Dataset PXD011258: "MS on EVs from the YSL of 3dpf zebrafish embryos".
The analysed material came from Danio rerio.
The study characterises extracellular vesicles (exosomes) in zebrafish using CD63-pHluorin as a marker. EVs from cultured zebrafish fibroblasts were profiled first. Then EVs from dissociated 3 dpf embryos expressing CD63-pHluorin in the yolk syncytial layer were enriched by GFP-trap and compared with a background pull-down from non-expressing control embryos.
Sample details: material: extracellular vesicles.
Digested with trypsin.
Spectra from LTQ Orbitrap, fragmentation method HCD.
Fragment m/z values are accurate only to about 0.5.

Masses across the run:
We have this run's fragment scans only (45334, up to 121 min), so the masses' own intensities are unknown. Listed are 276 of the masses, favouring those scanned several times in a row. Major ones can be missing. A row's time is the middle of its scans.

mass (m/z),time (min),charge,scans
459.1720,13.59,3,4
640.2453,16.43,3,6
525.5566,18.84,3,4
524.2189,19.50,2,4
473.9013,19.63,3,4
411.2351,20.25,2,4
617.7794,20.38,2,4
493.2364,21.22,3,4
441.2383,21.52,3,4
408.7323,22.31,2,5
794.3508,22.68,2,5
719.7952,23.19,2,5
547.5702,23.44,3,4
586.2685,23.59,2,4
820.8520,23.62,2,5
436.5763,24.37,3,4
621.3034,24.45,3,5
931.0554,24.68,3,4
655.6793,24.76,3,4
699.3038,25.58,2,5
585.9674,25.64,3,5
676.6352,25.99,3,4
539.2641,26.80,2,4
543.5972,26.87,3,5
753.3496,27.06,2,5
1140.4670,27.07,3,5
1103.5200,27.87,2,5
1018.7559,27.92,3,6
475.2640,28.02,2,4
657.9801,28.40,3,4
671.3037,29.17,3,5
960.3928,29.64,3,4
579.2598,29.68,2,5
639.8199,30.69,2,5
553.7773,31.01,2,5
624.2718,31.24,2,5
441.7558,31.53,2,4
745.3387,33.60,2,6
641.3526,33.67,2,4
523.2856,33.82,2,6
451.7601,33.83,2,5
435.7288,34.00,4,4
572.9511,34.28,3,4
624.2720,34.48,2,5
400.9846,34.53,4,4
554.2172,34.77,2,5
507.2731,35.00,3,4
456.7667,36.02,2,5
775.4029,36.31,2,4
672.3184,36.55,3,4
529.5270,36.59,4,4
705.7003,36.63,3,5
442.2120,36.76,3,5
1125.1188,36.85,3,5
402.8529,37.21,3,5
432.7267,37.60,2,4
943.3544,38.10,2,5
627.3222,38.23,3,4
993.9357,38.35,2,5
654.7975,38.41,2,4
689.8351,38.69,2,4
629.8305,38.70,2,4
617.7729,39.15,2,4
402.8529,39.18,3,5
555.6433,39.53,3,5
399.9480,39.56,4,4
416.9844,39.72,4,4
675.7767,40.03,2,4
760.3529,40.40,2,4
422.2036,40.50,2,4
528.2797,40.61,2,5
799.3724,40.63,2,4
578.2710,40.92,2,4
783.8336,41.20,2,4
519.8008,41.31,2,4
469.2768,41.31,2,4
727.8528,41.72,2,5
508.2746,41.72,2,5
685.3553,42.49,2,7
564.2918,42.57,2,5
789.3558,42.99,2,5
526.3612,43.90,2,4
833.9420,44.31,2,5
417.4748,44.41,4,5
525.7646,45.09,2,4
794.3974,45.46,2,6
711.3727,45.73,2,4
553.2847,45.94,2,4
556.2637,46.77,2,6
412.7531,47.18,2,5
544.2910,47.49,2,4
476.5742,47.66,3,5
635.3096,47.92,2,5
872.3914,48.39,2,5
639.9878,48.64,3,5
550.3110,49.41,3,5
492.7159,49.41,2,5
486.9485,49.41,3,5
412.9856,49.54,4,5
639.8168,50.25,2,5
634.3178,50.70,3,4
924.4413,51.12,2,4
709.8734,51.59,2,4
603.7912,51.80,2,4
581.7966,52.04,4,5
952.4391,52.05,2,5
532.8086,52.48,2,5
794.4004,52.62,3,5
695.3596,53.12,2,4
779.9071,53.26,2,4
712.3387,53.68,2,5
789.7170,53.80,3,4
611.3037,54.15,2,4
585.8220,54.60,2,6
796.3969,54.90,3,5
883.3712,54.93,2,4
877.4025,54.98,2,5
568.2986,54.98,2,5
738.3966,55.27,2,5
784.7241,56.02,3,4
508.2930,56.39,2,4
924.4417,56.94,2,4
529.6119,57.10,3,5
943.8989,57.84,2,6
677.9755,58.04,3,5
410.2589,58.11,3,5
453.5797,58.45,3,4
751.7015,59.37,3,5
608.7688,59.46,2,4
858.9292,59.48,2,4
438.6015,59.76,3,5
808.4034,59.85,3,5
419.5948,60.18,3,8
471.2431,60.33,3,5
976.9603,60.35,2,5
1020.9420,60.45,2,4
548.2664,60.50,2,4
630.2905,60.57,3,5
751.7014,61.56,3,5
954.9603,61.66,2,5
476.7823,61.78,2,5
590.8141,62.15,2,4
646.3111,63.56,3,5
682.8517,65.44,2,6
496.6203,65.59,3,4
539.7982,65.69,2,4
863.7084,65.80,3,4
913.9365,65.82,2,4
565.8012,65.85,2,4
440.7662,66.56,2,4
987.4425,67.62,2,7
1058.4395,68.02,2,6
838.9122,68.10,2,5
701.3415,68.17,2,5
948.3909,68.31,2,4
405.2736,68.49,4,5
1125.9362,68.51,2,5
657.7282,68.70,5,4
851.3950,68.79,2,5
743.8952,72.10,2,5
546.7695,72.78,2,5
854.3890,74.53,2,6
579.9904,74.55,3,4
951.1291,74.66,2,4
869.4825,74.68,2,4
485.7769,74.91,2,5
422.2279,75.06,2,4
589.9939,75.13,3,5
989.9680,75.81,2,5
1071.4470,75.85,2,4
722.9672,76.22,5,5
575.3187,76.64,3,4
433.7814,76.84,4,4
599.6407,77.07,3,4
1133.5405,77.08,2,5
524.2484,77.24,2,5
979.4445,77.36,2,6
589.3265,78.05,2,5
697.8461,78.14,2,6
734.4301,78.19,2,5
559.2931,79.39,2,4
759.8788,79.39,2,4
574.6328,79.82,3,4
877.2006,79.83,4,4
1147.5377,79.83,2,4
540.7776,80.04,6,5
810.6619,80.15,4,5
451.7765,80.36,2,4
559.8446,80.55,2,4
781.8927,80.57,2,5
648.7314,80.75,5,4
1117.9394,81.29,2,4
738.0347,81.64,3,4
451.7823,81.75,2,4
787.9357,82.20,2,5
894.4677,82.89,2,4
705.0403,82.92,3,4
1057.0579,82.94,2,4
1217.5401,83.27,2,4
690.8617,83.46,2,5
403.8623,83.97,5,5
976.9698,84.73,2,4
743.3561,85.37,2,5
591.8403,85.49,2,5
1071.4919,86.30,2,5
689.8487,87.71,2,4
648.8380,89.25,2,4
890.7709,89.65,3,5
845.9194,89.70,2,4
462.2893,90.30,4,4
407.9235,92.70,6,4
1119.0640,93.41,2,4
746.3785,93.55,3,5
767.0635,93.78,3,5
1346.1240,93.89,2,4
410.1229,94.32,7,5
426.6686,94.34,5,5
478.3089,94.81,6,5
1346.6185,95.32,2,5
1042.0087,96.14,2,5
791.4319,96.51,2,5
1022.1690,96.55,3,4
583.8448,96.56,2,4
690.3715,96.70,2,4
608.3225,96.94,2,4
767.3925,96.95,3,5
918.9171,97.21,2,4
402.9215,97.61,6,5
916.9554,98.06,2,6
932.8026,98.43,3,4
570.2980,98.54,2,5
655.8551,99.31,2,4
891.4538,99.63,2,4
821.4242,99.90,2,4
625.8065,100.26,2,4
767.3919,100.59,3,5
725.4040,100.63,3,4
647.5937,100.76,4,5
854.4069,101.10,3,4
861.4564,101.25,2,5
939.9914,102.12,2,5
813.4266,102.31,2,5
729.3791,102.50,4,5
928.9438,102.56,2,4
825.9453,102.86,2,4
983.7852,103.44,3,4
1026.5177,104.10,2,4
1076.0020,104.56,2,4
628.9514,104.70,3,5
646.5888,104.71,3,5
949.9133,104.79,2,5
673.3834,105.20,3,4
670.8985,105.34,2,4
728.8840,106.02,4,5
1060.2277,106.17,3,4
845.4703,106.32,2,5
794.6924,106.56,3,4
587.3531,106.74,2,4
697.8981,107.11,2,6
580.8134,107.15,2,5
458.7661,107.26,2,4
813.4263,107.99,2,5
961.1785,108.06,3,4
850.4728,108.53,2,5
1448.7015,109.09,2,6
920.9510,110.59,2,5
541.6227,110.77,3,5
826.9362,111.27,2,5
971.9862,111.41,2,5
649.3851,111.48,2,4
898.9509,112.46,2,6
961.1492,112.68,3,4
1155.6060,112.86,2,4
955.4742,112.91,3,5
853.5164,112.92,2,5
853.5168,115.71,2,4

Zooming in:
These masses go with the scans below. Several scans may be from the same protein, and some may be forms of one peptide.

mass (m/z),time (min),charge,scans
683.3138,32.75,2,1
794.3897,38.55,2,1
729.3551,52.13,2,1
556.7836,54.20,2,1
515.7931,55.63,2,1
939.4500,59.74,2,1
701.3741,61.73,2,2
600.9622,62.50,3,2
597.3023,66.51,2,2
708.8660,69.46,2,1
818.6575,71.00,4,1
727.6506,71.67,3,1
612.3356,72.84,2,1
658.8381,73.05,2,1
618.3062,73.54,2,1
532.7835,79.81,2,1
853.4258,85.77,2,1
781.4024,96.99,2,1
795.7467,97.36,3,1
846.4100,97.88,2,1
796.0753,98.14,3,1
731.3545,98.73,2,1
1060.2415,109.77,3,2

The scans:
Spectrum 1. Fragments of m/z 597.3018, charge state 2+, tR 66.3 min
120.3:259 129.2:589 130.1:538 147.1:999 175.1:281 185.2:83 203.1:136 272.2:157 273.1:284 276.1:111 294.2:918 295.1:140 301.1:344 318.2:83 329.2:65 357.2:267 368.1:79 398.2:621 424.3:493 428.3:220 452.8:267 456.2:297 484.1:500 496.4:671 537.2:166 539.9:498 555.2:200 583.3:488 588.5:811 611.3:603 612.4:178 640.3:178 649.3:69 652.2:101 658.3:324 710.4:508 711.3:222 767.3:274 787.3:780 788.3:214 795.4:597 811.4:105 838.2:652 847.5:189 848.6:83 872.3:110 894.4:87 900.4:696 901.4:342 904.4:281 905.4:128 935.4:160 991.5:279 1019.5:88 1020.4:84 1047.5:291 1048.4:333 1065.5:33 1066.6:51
Peak identities: y1 at 147.1, y2 at 294.2, parent-H2O++ at 588.5, b8 at 787.3, b9 at 900.4, y9++ at 496.4, y5 at 611.3, y6 at 710.4, b5 at 484.1, y10++ at 539.9, y7++ at 424.3, b6 at 583.3, b9 M+1 at 901.4, a5 at 456.2, b10 at 1047.5, b3-NH3 at 273.1, a2 at 175.1, y8 at 904.4, y9 at 991.5, y8++ at 452.8, y6 M+1 at 711.3, b8 M+1 at 788.3, a6 at 555.2, y7 at 847.5, y5 M+1 at 612.4, b7 at 640.3, b3-H2O at 272.2, b2 at 203.1, y8 M+1 at 905.4, y2-H2O at 276.1, a10 at 1019.5, b2-H2O at 185.2, y7 M+1 at 848.6, b4-H2O at 329.2
Candidates: {"DSSGHVGFIFK": "very strong"}
From: Sdcbp protein (sdcbp2, Q803J6)

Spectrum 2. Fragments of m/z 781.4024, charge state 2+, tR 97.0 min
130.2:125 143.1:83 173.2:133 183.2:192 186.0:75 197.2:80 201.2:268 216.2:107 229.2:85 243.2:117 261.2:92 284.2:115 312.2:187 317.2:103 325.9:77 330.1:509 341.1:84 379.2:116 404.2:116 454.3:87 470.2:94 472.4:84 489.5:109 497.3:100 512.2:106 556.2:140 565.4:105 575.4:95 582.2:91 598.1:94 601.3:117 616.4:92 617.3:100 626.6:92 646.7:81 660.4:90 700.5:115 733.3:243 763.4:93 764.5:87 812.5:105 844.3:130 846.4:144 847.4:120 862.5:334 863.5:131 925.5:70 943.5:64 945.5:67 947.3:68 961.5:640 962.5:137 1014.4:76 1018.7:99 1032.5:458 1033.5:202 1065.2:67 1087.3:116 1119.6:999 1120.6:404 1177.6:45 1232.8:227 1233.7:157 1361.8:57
Peak identities: y11 at 1119.6, y9 at 961.5, b3 at 330.1, y10 at 1032.5, y11 M+1 at 1120.6, y8 at 862.5, y7 at 733.3, y12 at 1232.8, y10 M+1 at 1033.5, b2-H2O at 183.2, b3-H2O at 312.2, y12 M+1 at 1233.7, y9 M+1 at 962.5, a2 at 173.2, y8 M+1 at 863.5, y1-NH3 at 130.2, b6 at 601.3, y2-NH3 at 243.2, y4 at 404.2, b7 at 700.5, b5-H2O at 512.2, y3 at 317.2, y9-H2O++ at 472.4, y10-H2O at 1014.4, y9-H2O at 943.5, y13 at 1361.8
Candidates: {"EAELSAVESELSGLK": "very strong"}
From: Structural maintenance of chromosomes protein (smc2, B8A5K9)

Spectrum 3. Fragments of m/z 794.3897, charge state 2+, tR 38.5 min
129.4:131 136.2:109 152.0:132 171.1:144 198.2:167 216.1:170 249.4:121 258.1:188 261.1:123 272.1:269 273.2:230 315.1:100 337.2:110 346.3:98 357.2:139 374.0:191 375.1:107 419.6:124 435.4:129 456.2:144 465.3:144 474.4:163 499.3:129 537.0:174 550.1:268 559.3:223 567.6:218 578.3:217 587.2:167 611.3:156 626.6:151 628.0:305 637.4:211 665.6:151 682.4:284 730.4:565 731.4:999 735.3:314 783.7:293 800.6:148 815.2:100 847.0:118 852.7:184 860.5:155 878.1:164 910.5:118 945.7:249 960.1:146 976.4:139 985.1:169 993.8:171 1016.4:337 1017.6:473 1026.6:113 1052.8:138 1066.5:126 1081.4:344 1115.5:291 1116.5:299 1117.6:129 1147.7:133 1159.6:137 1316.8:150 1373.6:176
Peak identities: y8 at 1016.4, y9 at 1115.5, y2 at 272.1, b4 at 374.0, b2 at 216.1, b7-H2O at 611.3, y6 at 860.5, b5-NH3 at 456.2, b4-NH3 at 357.2
Candidates: {"TNSAVVGVQC(cam)HYPR": "very strong"}
From: Zona pellucida sperm-binding protein 3 (LOC100536860, A0A286Y9R5)

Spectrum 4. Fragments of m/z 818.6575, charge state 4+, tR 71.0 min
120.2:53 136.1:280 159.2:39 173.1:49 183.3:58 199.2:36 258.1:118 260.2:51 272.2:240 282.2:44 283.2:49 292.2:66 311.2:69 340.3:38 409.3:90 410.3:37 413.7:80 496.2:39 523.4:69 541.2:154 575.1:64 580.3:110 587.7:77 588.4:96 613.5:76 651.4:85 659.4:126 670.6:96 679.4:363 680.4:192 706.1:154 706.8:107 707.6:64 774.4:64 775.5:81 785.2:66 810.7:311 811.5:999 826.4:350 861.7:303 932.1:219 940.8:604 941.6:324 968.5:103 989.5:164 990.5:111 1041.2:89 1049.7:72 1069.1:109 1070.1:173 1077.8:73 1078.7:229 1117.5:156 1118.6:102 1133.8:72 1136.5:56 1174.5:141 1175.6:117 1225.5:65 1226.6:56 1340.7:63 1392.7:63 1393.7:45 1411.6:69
Peak identities: y18+++ at 679.4, b7 at 826.4, Imm-Y at 136.1, y9 at 1078.7, y6 at 680.4, b8 at 989.5, b4 at 541.2, b20++ at 1174.5, b8 M+1 at 990.5, y7-H2O at 775.5, b7++ at 413.7, b24-H2O++ at 1392.7, Imm-F at 120.2, y2 at 260.2, y5++ at 283.2, y3++ at 199.2
Candidates: {"YYVDPSTYEDPSEAVKEFAREIDPAHLK isolated at M+2": "weak"}
From: receptor protein-tyrosine kinase (ephb6, A0A8M2BKS8), if the peptide is right

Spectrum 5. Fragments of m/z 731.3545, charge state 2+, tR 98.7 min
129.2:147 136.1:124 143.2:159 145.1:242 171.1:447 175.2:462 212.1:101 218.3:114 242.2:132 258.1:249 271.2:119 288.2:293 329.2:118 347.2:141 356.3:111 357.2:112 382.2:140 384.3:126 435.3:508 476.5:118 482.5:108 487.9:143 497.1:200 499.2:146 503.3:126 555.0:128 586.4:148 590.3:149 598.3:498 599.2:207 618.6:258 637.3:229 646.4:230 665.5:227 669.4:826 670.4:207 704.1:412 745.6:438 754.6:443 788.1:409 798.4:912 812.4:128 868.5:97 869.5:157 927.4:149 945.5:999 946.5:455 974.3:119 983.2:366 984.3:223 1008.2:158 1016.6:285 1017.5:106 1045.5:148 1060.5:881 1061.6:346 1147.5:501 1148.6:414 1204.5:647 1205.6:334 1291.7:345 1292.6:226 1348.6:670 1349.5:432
Peak identities: y7 at 945.5, y6 at 798.4, y8 at 1060.5, y5 at 669.4, y12 at 1348.6, y10 at 1204.5, y3 at 435.3, y9 at 1147.5, y4 at 598.3, y1 at 175.2, y7 M+1 at 946.5, b2 at 171.1, y12 M+1 at 1349.5, y9 M+1 at 1148.6, y8 M+1 at 1061.6, y11 at 1291.7, y10 M+1 at 1205.6, y2 at 288.2, b3 at 258.1, y11++ or b7-H2O at 646.4, y11-H2O++ at 637.3, y11 M+1 at 1292.6, y5 M+1 at 670.4, y4 M+1 at 599.2, a2 at 143.2, b6-H2O at 499.2, b5-H2O at 384.3, Imm-Y at 136.1, y2-NH3 at 271.2
Candidates: {"LGSGSDFEAYFIR": "very strong"}
From: Glutamate carboxypeptidase 2 (naalad2, A0AB32T4W2)

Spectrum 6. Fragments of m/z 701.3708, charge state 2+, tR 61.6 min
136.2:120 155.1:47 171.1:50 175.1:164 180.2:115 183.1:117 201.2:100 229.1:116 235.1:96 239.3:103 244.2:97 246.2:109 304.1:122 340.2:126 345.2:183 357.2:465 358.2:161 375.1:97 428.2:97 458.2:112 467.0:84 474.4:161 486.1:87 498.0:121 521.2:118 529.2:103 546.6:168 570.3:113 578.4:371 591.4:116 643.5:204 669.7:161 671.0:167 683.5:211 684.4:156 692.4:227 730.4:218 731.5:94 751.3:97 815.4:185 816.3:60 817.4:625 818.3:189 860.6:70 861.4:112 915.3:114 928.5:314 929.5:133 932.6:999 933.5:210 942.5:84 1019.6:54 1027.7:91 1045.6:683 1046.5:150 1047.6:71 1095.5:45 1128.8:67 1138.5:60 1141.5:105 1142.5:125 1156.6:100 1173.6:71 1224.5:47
Peak identities: y9 at 932.6, y10 at 1045.6, y8 at 817.4, b3 at 357.2, y11-H2O++ at 578.4, parent-H2O++ at 692.4, y7 at 730.4, y9 M+1 at 933.5, y6 at 643.5, y8 M+1 at 818.3, y3 at 345.2, y1 at 175.1, b3 M+1 at 358.2, y10 M+1 at 1046.5, b3-NH3 at 340.2, b2 at 229.1, a2 at 201.2, y11-NH3 at 1156.6, y7 M+1 at 731.5, y9++ at 467.0, y11 at 1173.6
Candidates: {"LDQLDSSNALAVR": "very strong"}
From: Glutamate carboxypeptidase 2 (naalad2, A0AB32T4W2)

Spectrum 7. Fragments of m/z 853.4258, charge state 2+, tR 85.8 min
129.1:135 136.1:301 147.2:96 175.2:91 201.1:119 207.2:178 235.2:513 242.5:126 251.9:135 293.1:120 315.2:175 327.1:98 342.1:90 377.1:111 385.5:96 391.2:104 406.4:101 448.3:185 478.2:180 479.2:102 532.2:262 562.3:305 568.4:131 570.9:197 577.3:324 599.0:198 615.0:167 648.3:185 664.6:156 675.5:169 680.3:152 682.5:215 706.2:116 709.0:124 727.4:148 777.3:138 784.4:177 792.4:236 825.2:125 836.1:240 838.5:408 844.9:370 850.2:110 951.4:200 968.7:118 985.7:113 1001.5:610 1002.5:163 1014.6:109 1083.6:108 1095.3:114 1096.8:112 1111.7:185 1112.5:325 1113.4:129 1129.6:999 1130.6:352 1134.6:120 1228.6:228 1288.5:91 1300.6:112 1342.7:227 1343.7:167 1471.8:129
Peak identities: y9 at 1129.6, y8 at 1001.5, b2 at 235.2, y7 at 838.5, y9 M+1 at 1130.6, b5 at 577.3, y5 at 562.3, y10 at 1228.6, y11 at 1342.7, y4 at 448.3, b4 at 478.2, a2 at 207.2, y6 at 675.5, y10++ at 615.0, y11 M+1 at 1343.7, y8 M+1 at 1002.5, y1-H2O at 129.1, y12 at 1471.8, y1 at 147.2
Candidates: {"YAENVQYYINSTLK": "very strong"}
From: Reticulon (rtn1b, F1R540)

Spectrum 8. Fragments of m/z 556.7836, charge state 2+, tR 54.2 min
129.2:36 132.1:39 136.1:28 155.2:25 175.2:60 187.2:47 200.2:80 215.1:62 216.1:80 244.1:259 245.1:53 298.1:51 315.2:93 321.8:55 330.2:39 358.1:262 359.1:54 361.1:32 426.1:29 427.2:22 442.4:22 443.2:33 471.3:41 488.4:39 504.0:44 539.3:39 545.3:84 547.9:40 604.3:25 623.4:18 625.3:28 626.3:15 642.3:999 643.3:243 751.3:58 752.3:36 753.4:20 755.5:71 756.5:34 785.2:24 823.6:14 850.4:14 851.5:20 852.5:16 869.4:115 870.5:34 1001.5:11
Peak identities: y7 at 642.3, b3 at 358.1, b2 at 244.1, y7 M+1 at 643.3, y9 at 869.4, y6 at 545.3, a2 at 216.1, y8 at 755.5, y1 at 175.2, y7++ at 321.8, b3 M+1 at 359.1, parent-H2O++ at 547.9, a3 at 330.2, y5 at 488.4, y9 M+1 at 870.5, y8 M+1 at 756.5, a4 at 443.2, y9-H2O at 851.5
Candidates: {"GWNLPGGGAQR": "very strong"}
From: Glutamate carboxypeptidase 2 (naalad2, A0AB32T4W2)

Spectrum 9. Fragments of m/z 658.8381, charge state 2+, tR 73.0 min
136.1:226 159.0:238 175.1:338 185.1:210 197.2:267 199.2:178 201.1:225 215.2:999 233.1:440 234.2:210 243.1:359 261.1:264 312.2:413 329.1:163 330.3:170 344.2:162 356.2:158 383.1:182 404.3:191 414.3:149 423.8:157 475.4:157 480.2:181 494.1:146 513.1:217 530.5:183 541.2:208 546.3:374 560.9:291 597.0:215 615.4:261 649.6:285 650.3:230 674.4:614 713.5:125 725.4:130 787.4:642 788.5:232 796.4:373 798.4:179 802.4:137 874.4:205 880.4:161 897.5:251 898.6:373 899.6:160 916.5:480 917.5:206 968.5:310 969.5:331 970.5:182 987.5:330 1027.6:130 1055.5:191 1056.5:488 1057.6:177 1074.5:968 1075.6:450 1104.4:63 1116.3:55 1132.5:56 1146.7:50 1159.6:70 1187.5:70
Peak identities: a2 at 215.2, y9 at 1074.5, y6 at 787.4, y5 at 674.4, y7 at 916.5, y9 M+1 at 1075.6, b3-H2O at 312.2, y4 at 546.3, b2 at 243.1, y1 at 175.1, y8 at 987.5, y6 M+1 at 788.5, y7 M+1 at 917.5, b4-H2O at 383.1, y10 at 1187.5
Candidates: {"ELSAEIQELER": "very strong"}
From: Structural maintenance of chromosomes protein (smc2, B8A5K9)

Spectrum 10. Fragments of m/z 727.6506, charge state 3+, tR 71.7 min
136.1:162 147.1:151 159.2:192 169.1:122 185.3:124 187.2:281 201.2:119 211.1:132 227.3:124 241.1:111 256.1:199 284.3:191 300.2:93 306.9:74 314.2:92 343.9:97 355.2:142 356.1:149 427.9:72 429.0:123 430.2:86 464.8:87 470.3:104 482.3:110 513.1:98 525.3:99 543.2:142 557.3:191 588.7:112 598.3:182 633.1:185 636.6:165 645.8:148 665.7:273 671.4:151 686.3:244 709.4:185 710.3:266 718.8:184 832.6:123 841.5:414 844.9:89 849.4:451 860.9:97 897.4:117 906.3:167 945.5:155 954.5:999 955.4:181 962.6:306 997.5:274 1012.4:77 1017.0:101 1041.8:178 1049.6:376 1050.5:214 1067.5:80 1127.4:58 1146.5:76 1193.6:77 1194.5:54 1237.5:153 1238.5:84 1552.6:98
Peak identities: y16++ at 954.5, y6 at 849.4, y14++ at 841.5, y8 at 1049.6, y7 at 962.6, b2 at 187.2, y17+++ at 665.7, y5 or b7 at 686.3, y8 M+1 at 1050.5, b3-H2O at 256.1, y2 at 284.3, y4 at 557.3, y18++ at 1041.8, y15++ at 906.3, Imm-Y at 136.1, y7-NH3 or y16-H2O++ at 945.5, y10 at 1237.5, y1 at 147.1, b2-H2O at 169.1, y3 at 470.3, y8++ at 525.3, y13 at 1552.6, y5++ or b7++ at 343.9, y10 M+1 at 1238.5
Candidates: {"VSSPEEGEEGMSLYESWHK": "very strong"}
From: Glutamate carboxypeptidase 2 (naalad2, A0AB32T4W2)

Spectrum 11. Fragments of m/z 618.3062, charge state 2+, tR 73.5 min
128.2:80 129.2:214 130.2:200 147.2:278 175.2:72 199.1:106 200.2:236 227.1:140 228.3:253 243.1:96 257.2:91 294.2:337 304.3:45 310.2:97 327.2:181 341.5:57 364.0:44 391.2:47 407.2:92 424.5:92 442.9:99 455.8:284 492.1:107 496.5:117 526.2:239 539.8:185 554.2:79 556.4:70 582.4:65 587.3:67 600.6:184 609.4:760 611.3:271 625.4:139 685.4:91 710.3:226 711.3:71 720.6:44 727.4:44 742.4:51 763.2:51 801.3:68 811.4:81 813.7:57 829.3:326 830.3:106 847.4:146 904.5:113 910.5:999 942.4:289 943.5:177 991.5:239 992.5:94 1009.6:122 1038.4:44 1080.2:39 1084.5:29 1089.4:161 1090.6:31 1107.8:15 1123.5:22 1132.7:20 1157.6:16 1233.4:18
Compared with scan 1, this peptide measures about 42.01 Da heavier. The peaks in common include that scan's y5, y6, y7, y7++, y8, y9, y9++ and y10++. Moved by the same mass: scan 1's b5 to 526.2, b6 to 625.4, b8 to 829.3, b9 to 942.4, b10 to 1089.4.
Peak identities: parent-H2O++ at 609.4, y2 at 294.2, b8 at 829.3, b9 at 942.4, y1 at 147.2, y5 at 611.3, b5 at 526.2, y9 at 991.5, y6 at 710.3, y10++ at 539.8, b9 M+1 at 943.5, b10 at 1089.4, y7 at 847.4, b2-H2O at 227.1, b6 at 625.4, y9++ at 496.5, y8 at 904.5, b8 M+1 at 830.3, y9 M+1 at 992.5, y7++ at 424.5, y3 at 407.2, y4 at 554.2, y6 M+1 at 711.3, a8 at 801.3, b10 M+1 at 1090.6
Candidates: {"(ac)-DSSGHVGFIFK": "strong"}
From: Sdcbp protein (sdcbp2, Q803J6)

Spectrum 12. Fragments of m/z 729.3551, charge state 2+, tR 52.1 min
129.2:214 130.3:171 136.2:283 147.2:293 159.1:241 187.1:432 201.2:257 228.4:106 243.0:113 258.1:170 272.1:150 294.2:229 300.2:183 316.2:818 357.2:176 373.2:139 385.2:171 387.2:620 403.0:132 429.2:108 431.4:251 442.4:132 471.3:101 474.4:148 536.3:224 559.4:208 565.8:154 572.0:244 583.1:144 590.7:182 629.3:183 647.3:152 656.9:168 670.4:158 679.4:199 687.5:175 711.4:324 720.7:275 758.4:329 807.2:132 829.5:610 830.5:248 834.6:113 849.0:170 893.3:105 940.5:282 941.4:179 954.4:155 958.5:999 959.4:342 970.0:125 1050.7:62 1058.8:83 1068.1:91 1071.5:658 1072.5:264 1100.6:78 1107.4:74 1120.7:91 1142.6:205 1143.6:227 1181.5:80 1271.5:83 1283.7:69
Peak identities: y8 at 958.5, b3 at 316.2, y9 at 1071.5, b4 at 387.2, y7 at 829.5, b2 at 187.1, y8 M+1 at 959.4, y6 at 758.4, y1 at 147.2, y8-H2O at 940.5, y9 M+1 at 1072.5, y3 at 431.4, y7 M+1 at 830.5, y10++ at 572.0, a2 at 159.1, y2 at 294.2, y9++ at 536.3, y1-H2O at 129.2, y4 at 559.4, y10 at 1142.6, b6 at 629.3, y5 at 687.5, y5-NH3 at 670.4, a12 at 1283.7
Candidates: {"DAEALEAAQQHFK": "very strong"}
From: Structural maintenance of chromosomes protein (smc2, B8A5K9)

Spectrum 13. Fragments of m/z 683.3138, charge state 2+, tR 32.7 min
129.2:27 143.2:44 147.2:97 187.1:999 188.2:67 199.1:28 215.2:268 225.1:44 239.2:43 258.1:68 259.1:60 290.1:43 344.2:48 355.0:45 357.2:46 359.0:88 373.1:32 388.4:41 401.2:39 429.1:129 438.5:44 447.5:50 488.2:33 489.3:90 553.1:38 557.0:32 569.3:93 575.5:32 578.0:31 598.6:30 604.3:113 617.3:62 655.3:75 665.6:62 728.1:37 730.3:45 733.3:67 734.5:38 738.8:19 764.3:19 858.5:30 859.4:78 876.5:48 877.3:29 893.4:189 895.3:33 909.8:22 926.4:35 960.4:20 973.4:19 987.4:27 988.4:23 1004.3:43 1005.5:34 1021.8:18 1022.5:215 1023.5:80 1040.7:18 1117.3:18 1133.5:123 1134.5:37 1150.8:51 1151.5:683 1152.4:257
Peak identities: a2 at 187.1, y9 at 1151.5, b2 at 215.2, y9 M+1 at 1152.4, y8 at 1022.5, y7 at 893.4, y9-H2O at 1133.5, y5 at 604.3, y1 at 147.2, y4 at 489.3, y8 M+1 at 1023.5, b7-H2O at 859.4, y2-NH3 at 258.1, y6 at 733.3, b3 at 344.2, y7-NH3 at 876.5, y3 at 388.4, b7 at 877.3, y1-H2O at 129.2, b8-H2O at 960.4
Candidates: {"TIEEC(cam)EDTLQK": "very strong"}
From: Structural maintenance of chromosomes protein (smc2, B8A5K9)

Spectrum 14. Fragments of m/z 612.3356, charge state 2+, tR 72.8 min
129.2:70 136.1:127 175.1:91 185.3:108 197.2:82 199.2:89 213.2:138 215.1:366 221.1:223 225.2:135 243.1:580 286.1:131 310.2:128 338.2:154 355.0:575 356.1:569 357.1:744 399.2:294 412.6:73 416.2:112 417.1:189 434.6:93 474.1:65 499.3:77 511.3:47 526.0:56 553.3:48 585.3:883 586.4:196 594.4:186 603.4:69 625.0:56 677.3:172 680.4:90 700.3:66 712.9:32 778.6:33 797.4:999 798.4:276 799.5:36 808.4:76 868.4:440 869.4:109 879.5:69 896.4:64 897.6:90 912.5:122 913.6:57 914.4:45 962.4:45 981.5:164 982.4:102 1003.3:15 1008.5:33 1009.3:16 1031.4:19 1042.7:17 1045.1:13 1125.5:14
Peak identities: y7 at 797.4, y5 at 585.3, b2 at 243.1, y8 at 868.4, a2 at 215.1, y7 M+1 at 798.4, y5 M+1 at 586.4, y3 at 417.1, y9 at 981.5, b3-H2O at 338.2, b2-H2O at 225.2, y8 M+1 at 869.4, y9 M+1 at 982.4, y1 at 175.1, parent-H2O++ at 603.4, y6 at 700.3, b10-H2O at 1031.4
Candidates: {"ELIAPDPAEIR": "very strong"}
From: U3 small nucleolar RNA-interacting protein 2 isoform X1 (rrp9, A0ACD6B6H1)

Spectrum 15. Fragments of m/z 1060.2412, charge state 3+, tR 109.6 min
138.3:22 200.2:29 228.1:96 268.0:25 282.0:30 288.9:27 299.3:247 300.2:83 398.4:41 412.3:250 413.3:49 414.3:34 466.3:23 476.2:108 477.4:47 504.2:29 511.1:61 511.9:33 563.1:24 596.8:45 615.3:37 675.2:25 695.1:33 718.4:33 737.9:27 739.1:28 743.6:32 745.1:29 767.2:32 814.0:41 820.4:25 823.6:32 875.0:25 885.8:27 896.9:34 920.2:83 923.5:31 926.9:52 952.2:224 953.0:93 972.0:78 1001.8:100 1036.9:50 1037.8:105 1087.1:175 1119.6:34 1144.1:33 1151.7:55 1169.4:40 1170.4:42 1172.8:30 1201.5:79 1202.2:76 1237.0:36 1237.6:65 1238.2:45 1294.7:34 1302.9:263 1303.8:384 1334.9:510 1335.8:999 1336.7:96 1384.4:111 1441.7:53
Peak identities: y27++ at 1334.9, b4 at 412.3, b3 at 299.3, y19++ at 952.2, y28++ at 1384.4, y4 at 476.2, y20++ at 1001.8, b2 at 228.1, b5 at 511.1, y21++ at 1036.9, b4 M+1 at 413.3, y4 M+1 at 477.4, b27++ at 1294.7, a2 at 200.2, y8 at 820.4
Candidates: {"NLALVPVATQVAVPSSVGGM(ox)VRPVTGADMGIR": "strong"}
From: Sdcbp protein (sdcbp2, Q803J6)

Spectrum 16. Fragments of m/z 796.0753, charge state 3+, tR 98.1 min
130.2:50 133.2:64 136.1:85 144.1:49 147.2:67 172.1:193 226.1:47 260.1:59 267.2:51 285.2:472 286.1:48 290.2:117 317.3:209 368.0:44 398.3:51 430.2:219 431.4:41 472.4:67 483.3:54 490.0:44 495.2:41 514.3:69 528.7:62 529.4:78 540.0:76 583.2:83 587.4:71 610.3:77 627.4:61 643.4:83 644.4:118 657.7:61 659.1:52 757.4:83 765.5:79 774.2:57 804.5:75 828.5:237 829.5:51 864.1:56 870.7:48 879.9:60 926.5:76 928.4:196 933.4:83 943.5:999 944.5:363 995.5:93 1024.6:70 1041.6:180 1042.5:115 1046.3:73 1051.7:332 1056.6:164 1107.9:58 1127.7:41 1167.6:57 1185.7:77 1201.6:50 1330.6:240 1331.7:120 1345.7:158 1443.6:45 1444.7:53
Peak identities: y9 at 943.5, b3 at 285.2, y18++ at 1051.7, b11 at 1330.6, y8 at 828.5, y4 at 430.2, y3 at 317.3, b8 at 928.4, b2 at 172.1, b9 at 1041.6, y10 at 1056.6, y12 at 1345.7, b11 M+1 at 1331.7, b9 M+1 at 1042.5, y17++ at 995.5, Imm-Y at 136.1, y6 at 643.4, b7 at 765.5, y5 at 529.4, y11 at 1185.7, b6-H2O at 610.3, y9-NH3 at 926.5, b9-NH3 at 1024.6, y9++ at 472.4, y1 at 147.2, y15++ at 879.9, y2 at 260.1, y11-H2O at 1167.6, y8 M+1 at 829.5, b3-H2O at 267.2, b4 at 398.3, b10 at 1201.6, y1-NH3 at 130.2, a2 at 144.1, b12 at 1443.6, y4 M+1 at 431.4, y20-H2O++ at 1127.7
Candidates: {"NGLLTEHYIC(cam)EIN(deam)GQNVIGLK": "moderate", "NGLLTEHYIC(cam)EINGQN(deam)VIGLK": "very weak"}
These differ only in where the modification sits.
From: Sdcbp protein (sdcbp2, Q803J6)

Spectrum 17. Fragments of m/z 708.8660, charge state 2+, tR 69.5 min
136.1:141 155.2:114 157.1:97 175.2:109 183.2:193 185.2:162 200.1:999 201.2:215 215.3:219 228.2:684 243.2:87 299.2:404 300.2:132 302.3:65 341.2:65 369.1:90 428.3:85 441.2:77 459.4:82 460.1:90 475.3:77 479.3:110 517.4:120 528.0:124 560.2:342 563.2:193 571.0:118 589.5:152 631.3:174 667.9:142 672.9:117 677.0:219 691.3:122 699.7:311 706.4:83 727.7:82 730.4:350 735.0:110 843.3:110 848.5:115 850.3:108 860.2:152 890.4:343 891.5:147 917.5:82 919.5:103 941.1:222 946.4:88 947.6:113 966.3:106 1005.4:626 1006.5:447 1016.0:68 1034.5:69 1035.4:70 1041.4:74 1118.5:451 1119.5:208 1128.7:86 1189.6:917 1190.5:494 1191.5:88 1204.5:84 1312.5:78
Peak identities: a2 at 200.1, y11 at 1189.6, b2 or y2-H2O at 228.2, y9 at 1005.4, y11 M+1 at 1190.5, y10 at 1118.5, y9 M+1 at 1006.5, b3 at 299.2, y7 at 730.4, y8 at 890.4, y5 at 560.2, parent-H2O++ at 699.7, y10 M+1 at 1119.5, y6 at 631.3, y8 M+1 at 891.5, y1-H2O at 157.1, y4 at 459.4, y4-H2O at 441.2
Candidates: {"NIALDC(cam)VATNVAR": "very strong"}
From: Sodium-dependent neutral amino acid transporter B(0)AT2 isoform X1 (slc6a16a, A0AC58J1K3)

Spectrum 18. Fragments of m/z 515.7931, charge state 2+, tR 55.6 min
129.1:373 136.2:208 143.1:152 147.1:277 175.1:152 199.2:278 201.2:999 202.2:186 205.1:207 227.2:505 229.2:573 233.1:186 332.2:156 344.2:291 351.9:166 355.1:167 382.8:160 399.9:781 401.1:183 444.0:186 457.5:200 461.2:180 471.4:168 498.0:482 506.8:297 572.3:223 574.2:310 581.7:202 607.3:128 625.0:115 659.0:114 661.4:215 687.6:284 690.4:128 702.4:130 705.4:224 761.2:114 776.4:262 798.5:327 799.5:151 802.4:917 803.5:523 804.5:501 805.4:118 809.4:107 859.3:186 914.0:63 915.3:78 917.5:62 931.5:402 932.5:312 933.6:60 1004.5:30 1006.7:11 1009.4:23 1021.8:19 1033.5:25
Peak identities: a2 at 201.2, y7 at 802.4, b2 at 229.2, y7 M+1 at 803.5, y8 at 931.5, y1-H2O at 129.1, y5 at 574.2, parent-H2O++ at 506.8, b3 or y6++ at 344.2, y1 at 147.1, y4 at 461.2
Candidates: {"VEDLINTVK": "very strong"}
From: Alpha-mannosidase 2C1 (man2c1, A0A8M3B7A6)

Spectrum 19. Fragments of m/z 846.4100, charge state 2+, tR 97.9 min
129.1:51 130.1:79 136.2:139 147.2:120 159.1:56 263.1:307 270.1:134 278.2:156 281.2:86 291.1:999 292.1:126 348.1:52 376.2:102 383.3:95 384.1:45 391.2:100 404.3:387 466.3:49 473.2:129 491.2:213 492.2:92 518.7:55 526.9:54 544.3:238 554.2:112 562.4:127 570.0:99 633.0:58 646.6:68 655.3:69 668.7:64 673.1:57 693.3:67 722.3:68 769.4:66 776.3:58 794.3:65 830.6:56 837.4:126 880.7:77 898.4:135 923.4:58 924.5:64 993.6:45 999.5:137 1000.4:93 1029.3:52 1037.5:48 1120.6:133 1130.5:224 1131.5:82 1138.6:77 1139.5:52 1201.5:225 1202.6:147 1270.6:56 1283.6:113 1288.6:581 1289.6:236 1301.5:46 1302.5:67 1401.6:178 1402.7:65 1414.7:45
Peak identities: y3 at 291.1, b12 at 1288.6, y4 at 404.3, y6-H2O at 544.3, b12 M+1 at 1289.6, b11 at 1201.5, b10 at 1130.5, y5 at 491.2, b13 at 1401.6, b11 M+1 at 1202.6, Imm-Y at 136.2, y5-H2O at 473.2, y6 at 562.4, parent-H2O++ at 837.4, y1 at 147.2, y5 M+1 at 492.2, b10 M+1 at 1131.5, y1-NH3 at 130.1, y11-NH3 at 1138.6, b13 M+1 at 1402.7, b12-H2O at 1270.6, b9 at 1029.3, y11-NH3 M+1 at 1139.5, y1-H2O at 129.1
Candidates: {"GLDHNMPTYTASLGSK": "weak"}
From: receptor protein-tyrosine kinase (ephb6, A0A8M2BKS8), if the peptide is right

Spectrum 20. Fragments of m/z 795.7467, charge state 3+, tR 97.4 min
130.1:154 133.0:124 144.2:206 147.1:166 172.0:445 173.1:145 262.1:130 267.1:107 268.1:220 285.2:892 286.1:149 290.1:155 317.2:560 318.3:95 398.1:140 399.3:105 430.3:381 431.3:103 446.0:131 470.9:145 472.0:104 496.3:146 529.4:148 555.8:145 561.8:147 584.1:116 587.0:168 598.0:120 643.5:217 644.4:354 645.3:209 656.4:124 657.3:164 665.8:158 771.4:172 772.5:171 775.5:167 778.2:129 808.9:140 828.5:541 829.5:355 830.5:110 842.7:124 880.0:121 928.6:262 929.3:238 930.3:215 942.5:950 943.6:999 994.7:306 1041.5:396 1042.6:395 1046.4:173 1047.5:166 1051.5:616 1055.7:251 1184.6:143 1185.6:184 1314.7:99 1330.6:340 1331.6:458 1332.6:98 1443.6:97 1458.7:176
Peak identities: y9 at 942.5, b3 at 285.2, y3 at 317.2, y8 at 828.5, b2 at 172.0, b9 at 1041.5, y4 at 430.3, y8 M+1 at 829.5, b11 at 1330.6, y17++ at 994.7, b8 at 928.6, y10 at 1055.7, b16++ at 929.3, b3-NH3 at 268.1, y6 at 643.5, a2 at 144.2, y7 at 771.4, y15+++ at 587.0, y1 at 147.1, b11++ at 665.8, y1-NH3 at 130.1, y5 at 529.4, y11 at 1184.6, b4 at 398.1, b3-H2O at 267.1, y4 M+1 at 431.3, b12 at 1443.6
Candidates: {"NGLLTEHYIC(cam)EINGQNVIGLK": "very strong"}
From: Sdcbp protein (sdcbp2, Q803J6)

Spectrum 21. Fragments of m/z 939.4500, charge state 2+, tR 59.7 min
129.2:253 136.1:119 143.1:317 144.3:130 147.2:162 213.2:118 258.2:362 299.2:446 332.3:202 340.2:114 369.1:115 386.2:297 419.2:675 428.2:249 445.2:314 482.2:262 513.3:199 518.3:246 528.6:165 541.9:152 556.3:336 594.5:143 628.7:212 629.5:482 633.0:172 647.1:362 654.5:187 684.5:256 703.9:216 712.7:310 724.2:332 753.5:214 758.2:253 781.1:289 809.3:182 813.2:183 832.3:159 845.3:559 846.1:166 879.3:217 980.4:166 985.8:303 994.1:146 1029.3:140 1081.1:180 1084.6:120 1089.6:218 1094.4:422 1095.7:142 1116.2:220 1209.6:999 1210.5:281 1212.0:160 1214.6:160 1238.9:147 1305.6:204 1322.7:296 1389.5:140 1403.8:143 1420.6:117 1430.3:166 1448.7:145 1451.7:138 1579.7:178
Peak identities: y11 at 1209.6, y4 at 419.2, b3 at 299.2, y10 at 1094.4, y6 at 647.1, b5 at 556.3, a2 at 143.1, y12 at 1322.7, y11 M+1 at 1210.5, y1-H2O at 129.2, b4 at 428.2, y5 at 518.3, y12-NH3 at 1305.6, y3 at 332.3, y14 at 1579.7, y9 at 980.4, y1 at 147.2, b11-NH3 at 1214.6, y8-NH3 at 832.3, b9 at 1029.3
Candidates: {"AVQEQIDNMTTEVSANK": "very strong"}
From: Structural maintenance of chromosomes protein (smc2, B8A5K9)

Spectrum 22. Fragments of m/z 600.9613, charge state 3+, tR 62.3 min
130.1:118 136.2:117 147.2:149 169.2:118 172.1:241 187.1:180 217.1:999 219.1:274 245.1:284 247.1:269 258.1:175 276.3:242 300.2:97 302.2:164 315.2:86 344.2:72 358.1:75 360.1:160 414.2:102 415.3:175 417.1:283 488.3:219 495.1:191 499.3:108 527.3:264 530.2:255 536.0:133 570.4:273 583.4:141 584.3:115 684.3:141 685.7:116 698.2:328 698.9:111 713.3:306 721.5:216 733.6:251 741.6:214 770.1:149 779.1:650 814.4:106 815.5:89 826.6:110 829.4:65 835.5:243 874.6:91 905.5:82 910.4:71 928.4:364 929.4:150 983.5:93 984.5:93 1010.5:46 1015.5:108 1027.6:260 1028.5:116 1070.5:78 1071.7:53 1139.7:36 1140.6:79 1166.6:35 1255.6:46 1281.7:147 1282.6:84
Peak identities: a2 at 217.1, y14++ at 779.1, y8 at 928.4, y6 at 713.3, b2 at 245.1, y9 at 1027.6, y15++ at 835.5, y2 at 276.3, y4 at 488.3, y13++ at 721.5, y2-H2O at 258.1, b3 at 360.1, y8 M+1 at 929.4, y1 at 147.2, y14-H2O++ at 770.1, b10-H2O++ at 536.0, y9 M+1 at 1028.5, y7 at 814.4, y10 at 1140.6, b10-H2O at 1070.5, y8-H2O at 910.4, b10-H2O M+1 at 1071.7, y9-NH3 at 1010.5, y11 at 1255.6
Candidates: {"MLDADDIVNTPKPDEK": "very strong"}
From: Actinin alpha 3a (actn3a, Q7SYD3)

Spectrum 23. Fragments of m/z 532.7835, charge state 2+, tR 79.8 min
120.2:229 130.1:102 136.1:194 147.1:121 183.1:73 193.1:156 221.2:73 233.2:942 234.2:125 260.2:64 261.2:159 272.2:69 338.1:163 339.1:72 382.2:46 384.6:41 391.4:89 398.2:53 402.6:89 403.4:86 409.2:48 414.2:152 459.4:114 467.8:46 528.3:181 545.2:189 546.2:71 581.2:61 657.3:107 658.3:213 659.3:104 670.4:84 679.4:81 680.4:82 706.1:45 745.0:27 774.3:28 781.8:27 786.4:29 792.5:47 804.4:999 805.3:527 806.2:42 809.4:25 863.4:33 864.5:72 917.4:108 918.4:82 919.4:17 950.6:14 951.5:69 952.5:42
Peak identities: y6 at 804.4, a2 at 233.2, y4 at 528.3, b2 at 261.2, y1 at 147.1, y7++ at 459.4, y7 at 917.4, y5 at 657.3, y1-NH3 at 130.1, y3 at 391.4, y2 at 260.2, y6-H2O at 786.4
Candidates: {"FIFEHMIK": "very strong"}
From: Sdcbp protein (sdcbp2, Q803J6)

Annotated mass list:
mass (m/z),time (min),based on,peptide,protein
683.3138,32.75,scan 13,TIEEC(cam)EDTLQK,smc2
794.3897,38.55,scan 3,TNSAVVGVQC(cam)HYPR,Zona pellucida sperm-binding protein 3 (A0A286Y9R5)
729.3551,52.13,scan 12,DAEALEAAQQHFK,smc2
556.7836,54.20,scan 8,GWNLPGGGAQR,naalad2
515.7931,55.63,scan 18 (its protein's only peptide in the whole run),VEDLINTVK,man2c1 (rests on one peptide)
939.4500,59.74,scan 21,AVQEQIDNMTTEVSANK,smc2
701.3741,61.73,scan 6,LDQLDSSNALAVR,naalad2
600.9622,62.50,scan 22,MLDADDIVNTPKPDEK,actn3a
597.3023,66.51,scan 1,DSSGHVGFIFK,sdcbp2
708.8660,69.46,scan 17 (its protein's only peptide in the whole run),NIALDC(cam)VATNVAR,slc6a16a (rests on one peptide)
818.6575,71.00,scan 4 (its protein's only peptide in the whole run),YYVDPSTYEDPSEAVKEFAREIDPAHLK isolated at M+2 (only a guess),"ephb6, if the peptide is right (rests on one peptide)"
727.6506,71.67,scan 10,VSSPEEGEEGMSLYESWHK,naalad2
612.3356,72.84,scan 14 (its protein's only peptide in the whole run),ELIAPDPAEIR,rrp9 (rests on one peptide)
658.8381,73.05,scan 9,ELSAEIQELER,smc2
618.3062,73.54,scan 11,(ac)-DSSGHVGFIFK,sdcbp2
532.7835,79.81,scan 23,FIFEHMIK,sdcbp2
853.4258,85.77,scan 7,YAENVQYYINSTLK,rtn1b
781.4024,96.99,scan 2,EAELSAVESELSGLK,smc2
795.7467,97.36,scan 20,NGLLTEHYIC(cam)EINGQNVIGLK,sdcbp2
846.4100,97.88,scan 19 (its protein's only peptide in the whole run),GLDHNMPTYTASLGSK (only a guess),"ephb6, if the peptide is right (rests on one peptide)"
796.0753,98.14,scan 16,NGLLTEHYIC(cam)EIN(deam)GQNVIGLK (site uncertain),sdcbp2
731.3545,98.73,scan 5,LGSGSDFEAYFIR,naalad2
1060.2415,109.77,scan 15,NLALVPVATQVAVPSSVGGM(ox)VRPVTGADMGIR,sdcbp2

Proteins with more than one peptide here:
- Scans 1, 11, 15, 16, 20 and 23: 4 peptides of Sdcbp protein (sdcbp2, Q803J6). These scans cover residues 74-105, 205-215, 231-251 and 274-281 of its 299 residues.
- Scans 2, 9, 12, 13 and 21: 5 peptides of Structural maintenance of chromosomes protein (smc2, B8A5K9). These scans cover residues 276-286, 369-381, 692-706, 751-761 and 849-865 of its 1199 residues.
- Scans 5, 6, 8 and 10: 4 peptides of Glutamate carboxypeptidase 2 (naalad2, A0AB32T4W2). These scans cover residues 181-191, 416-434, 449-461 and 584-596 of its 693 residues.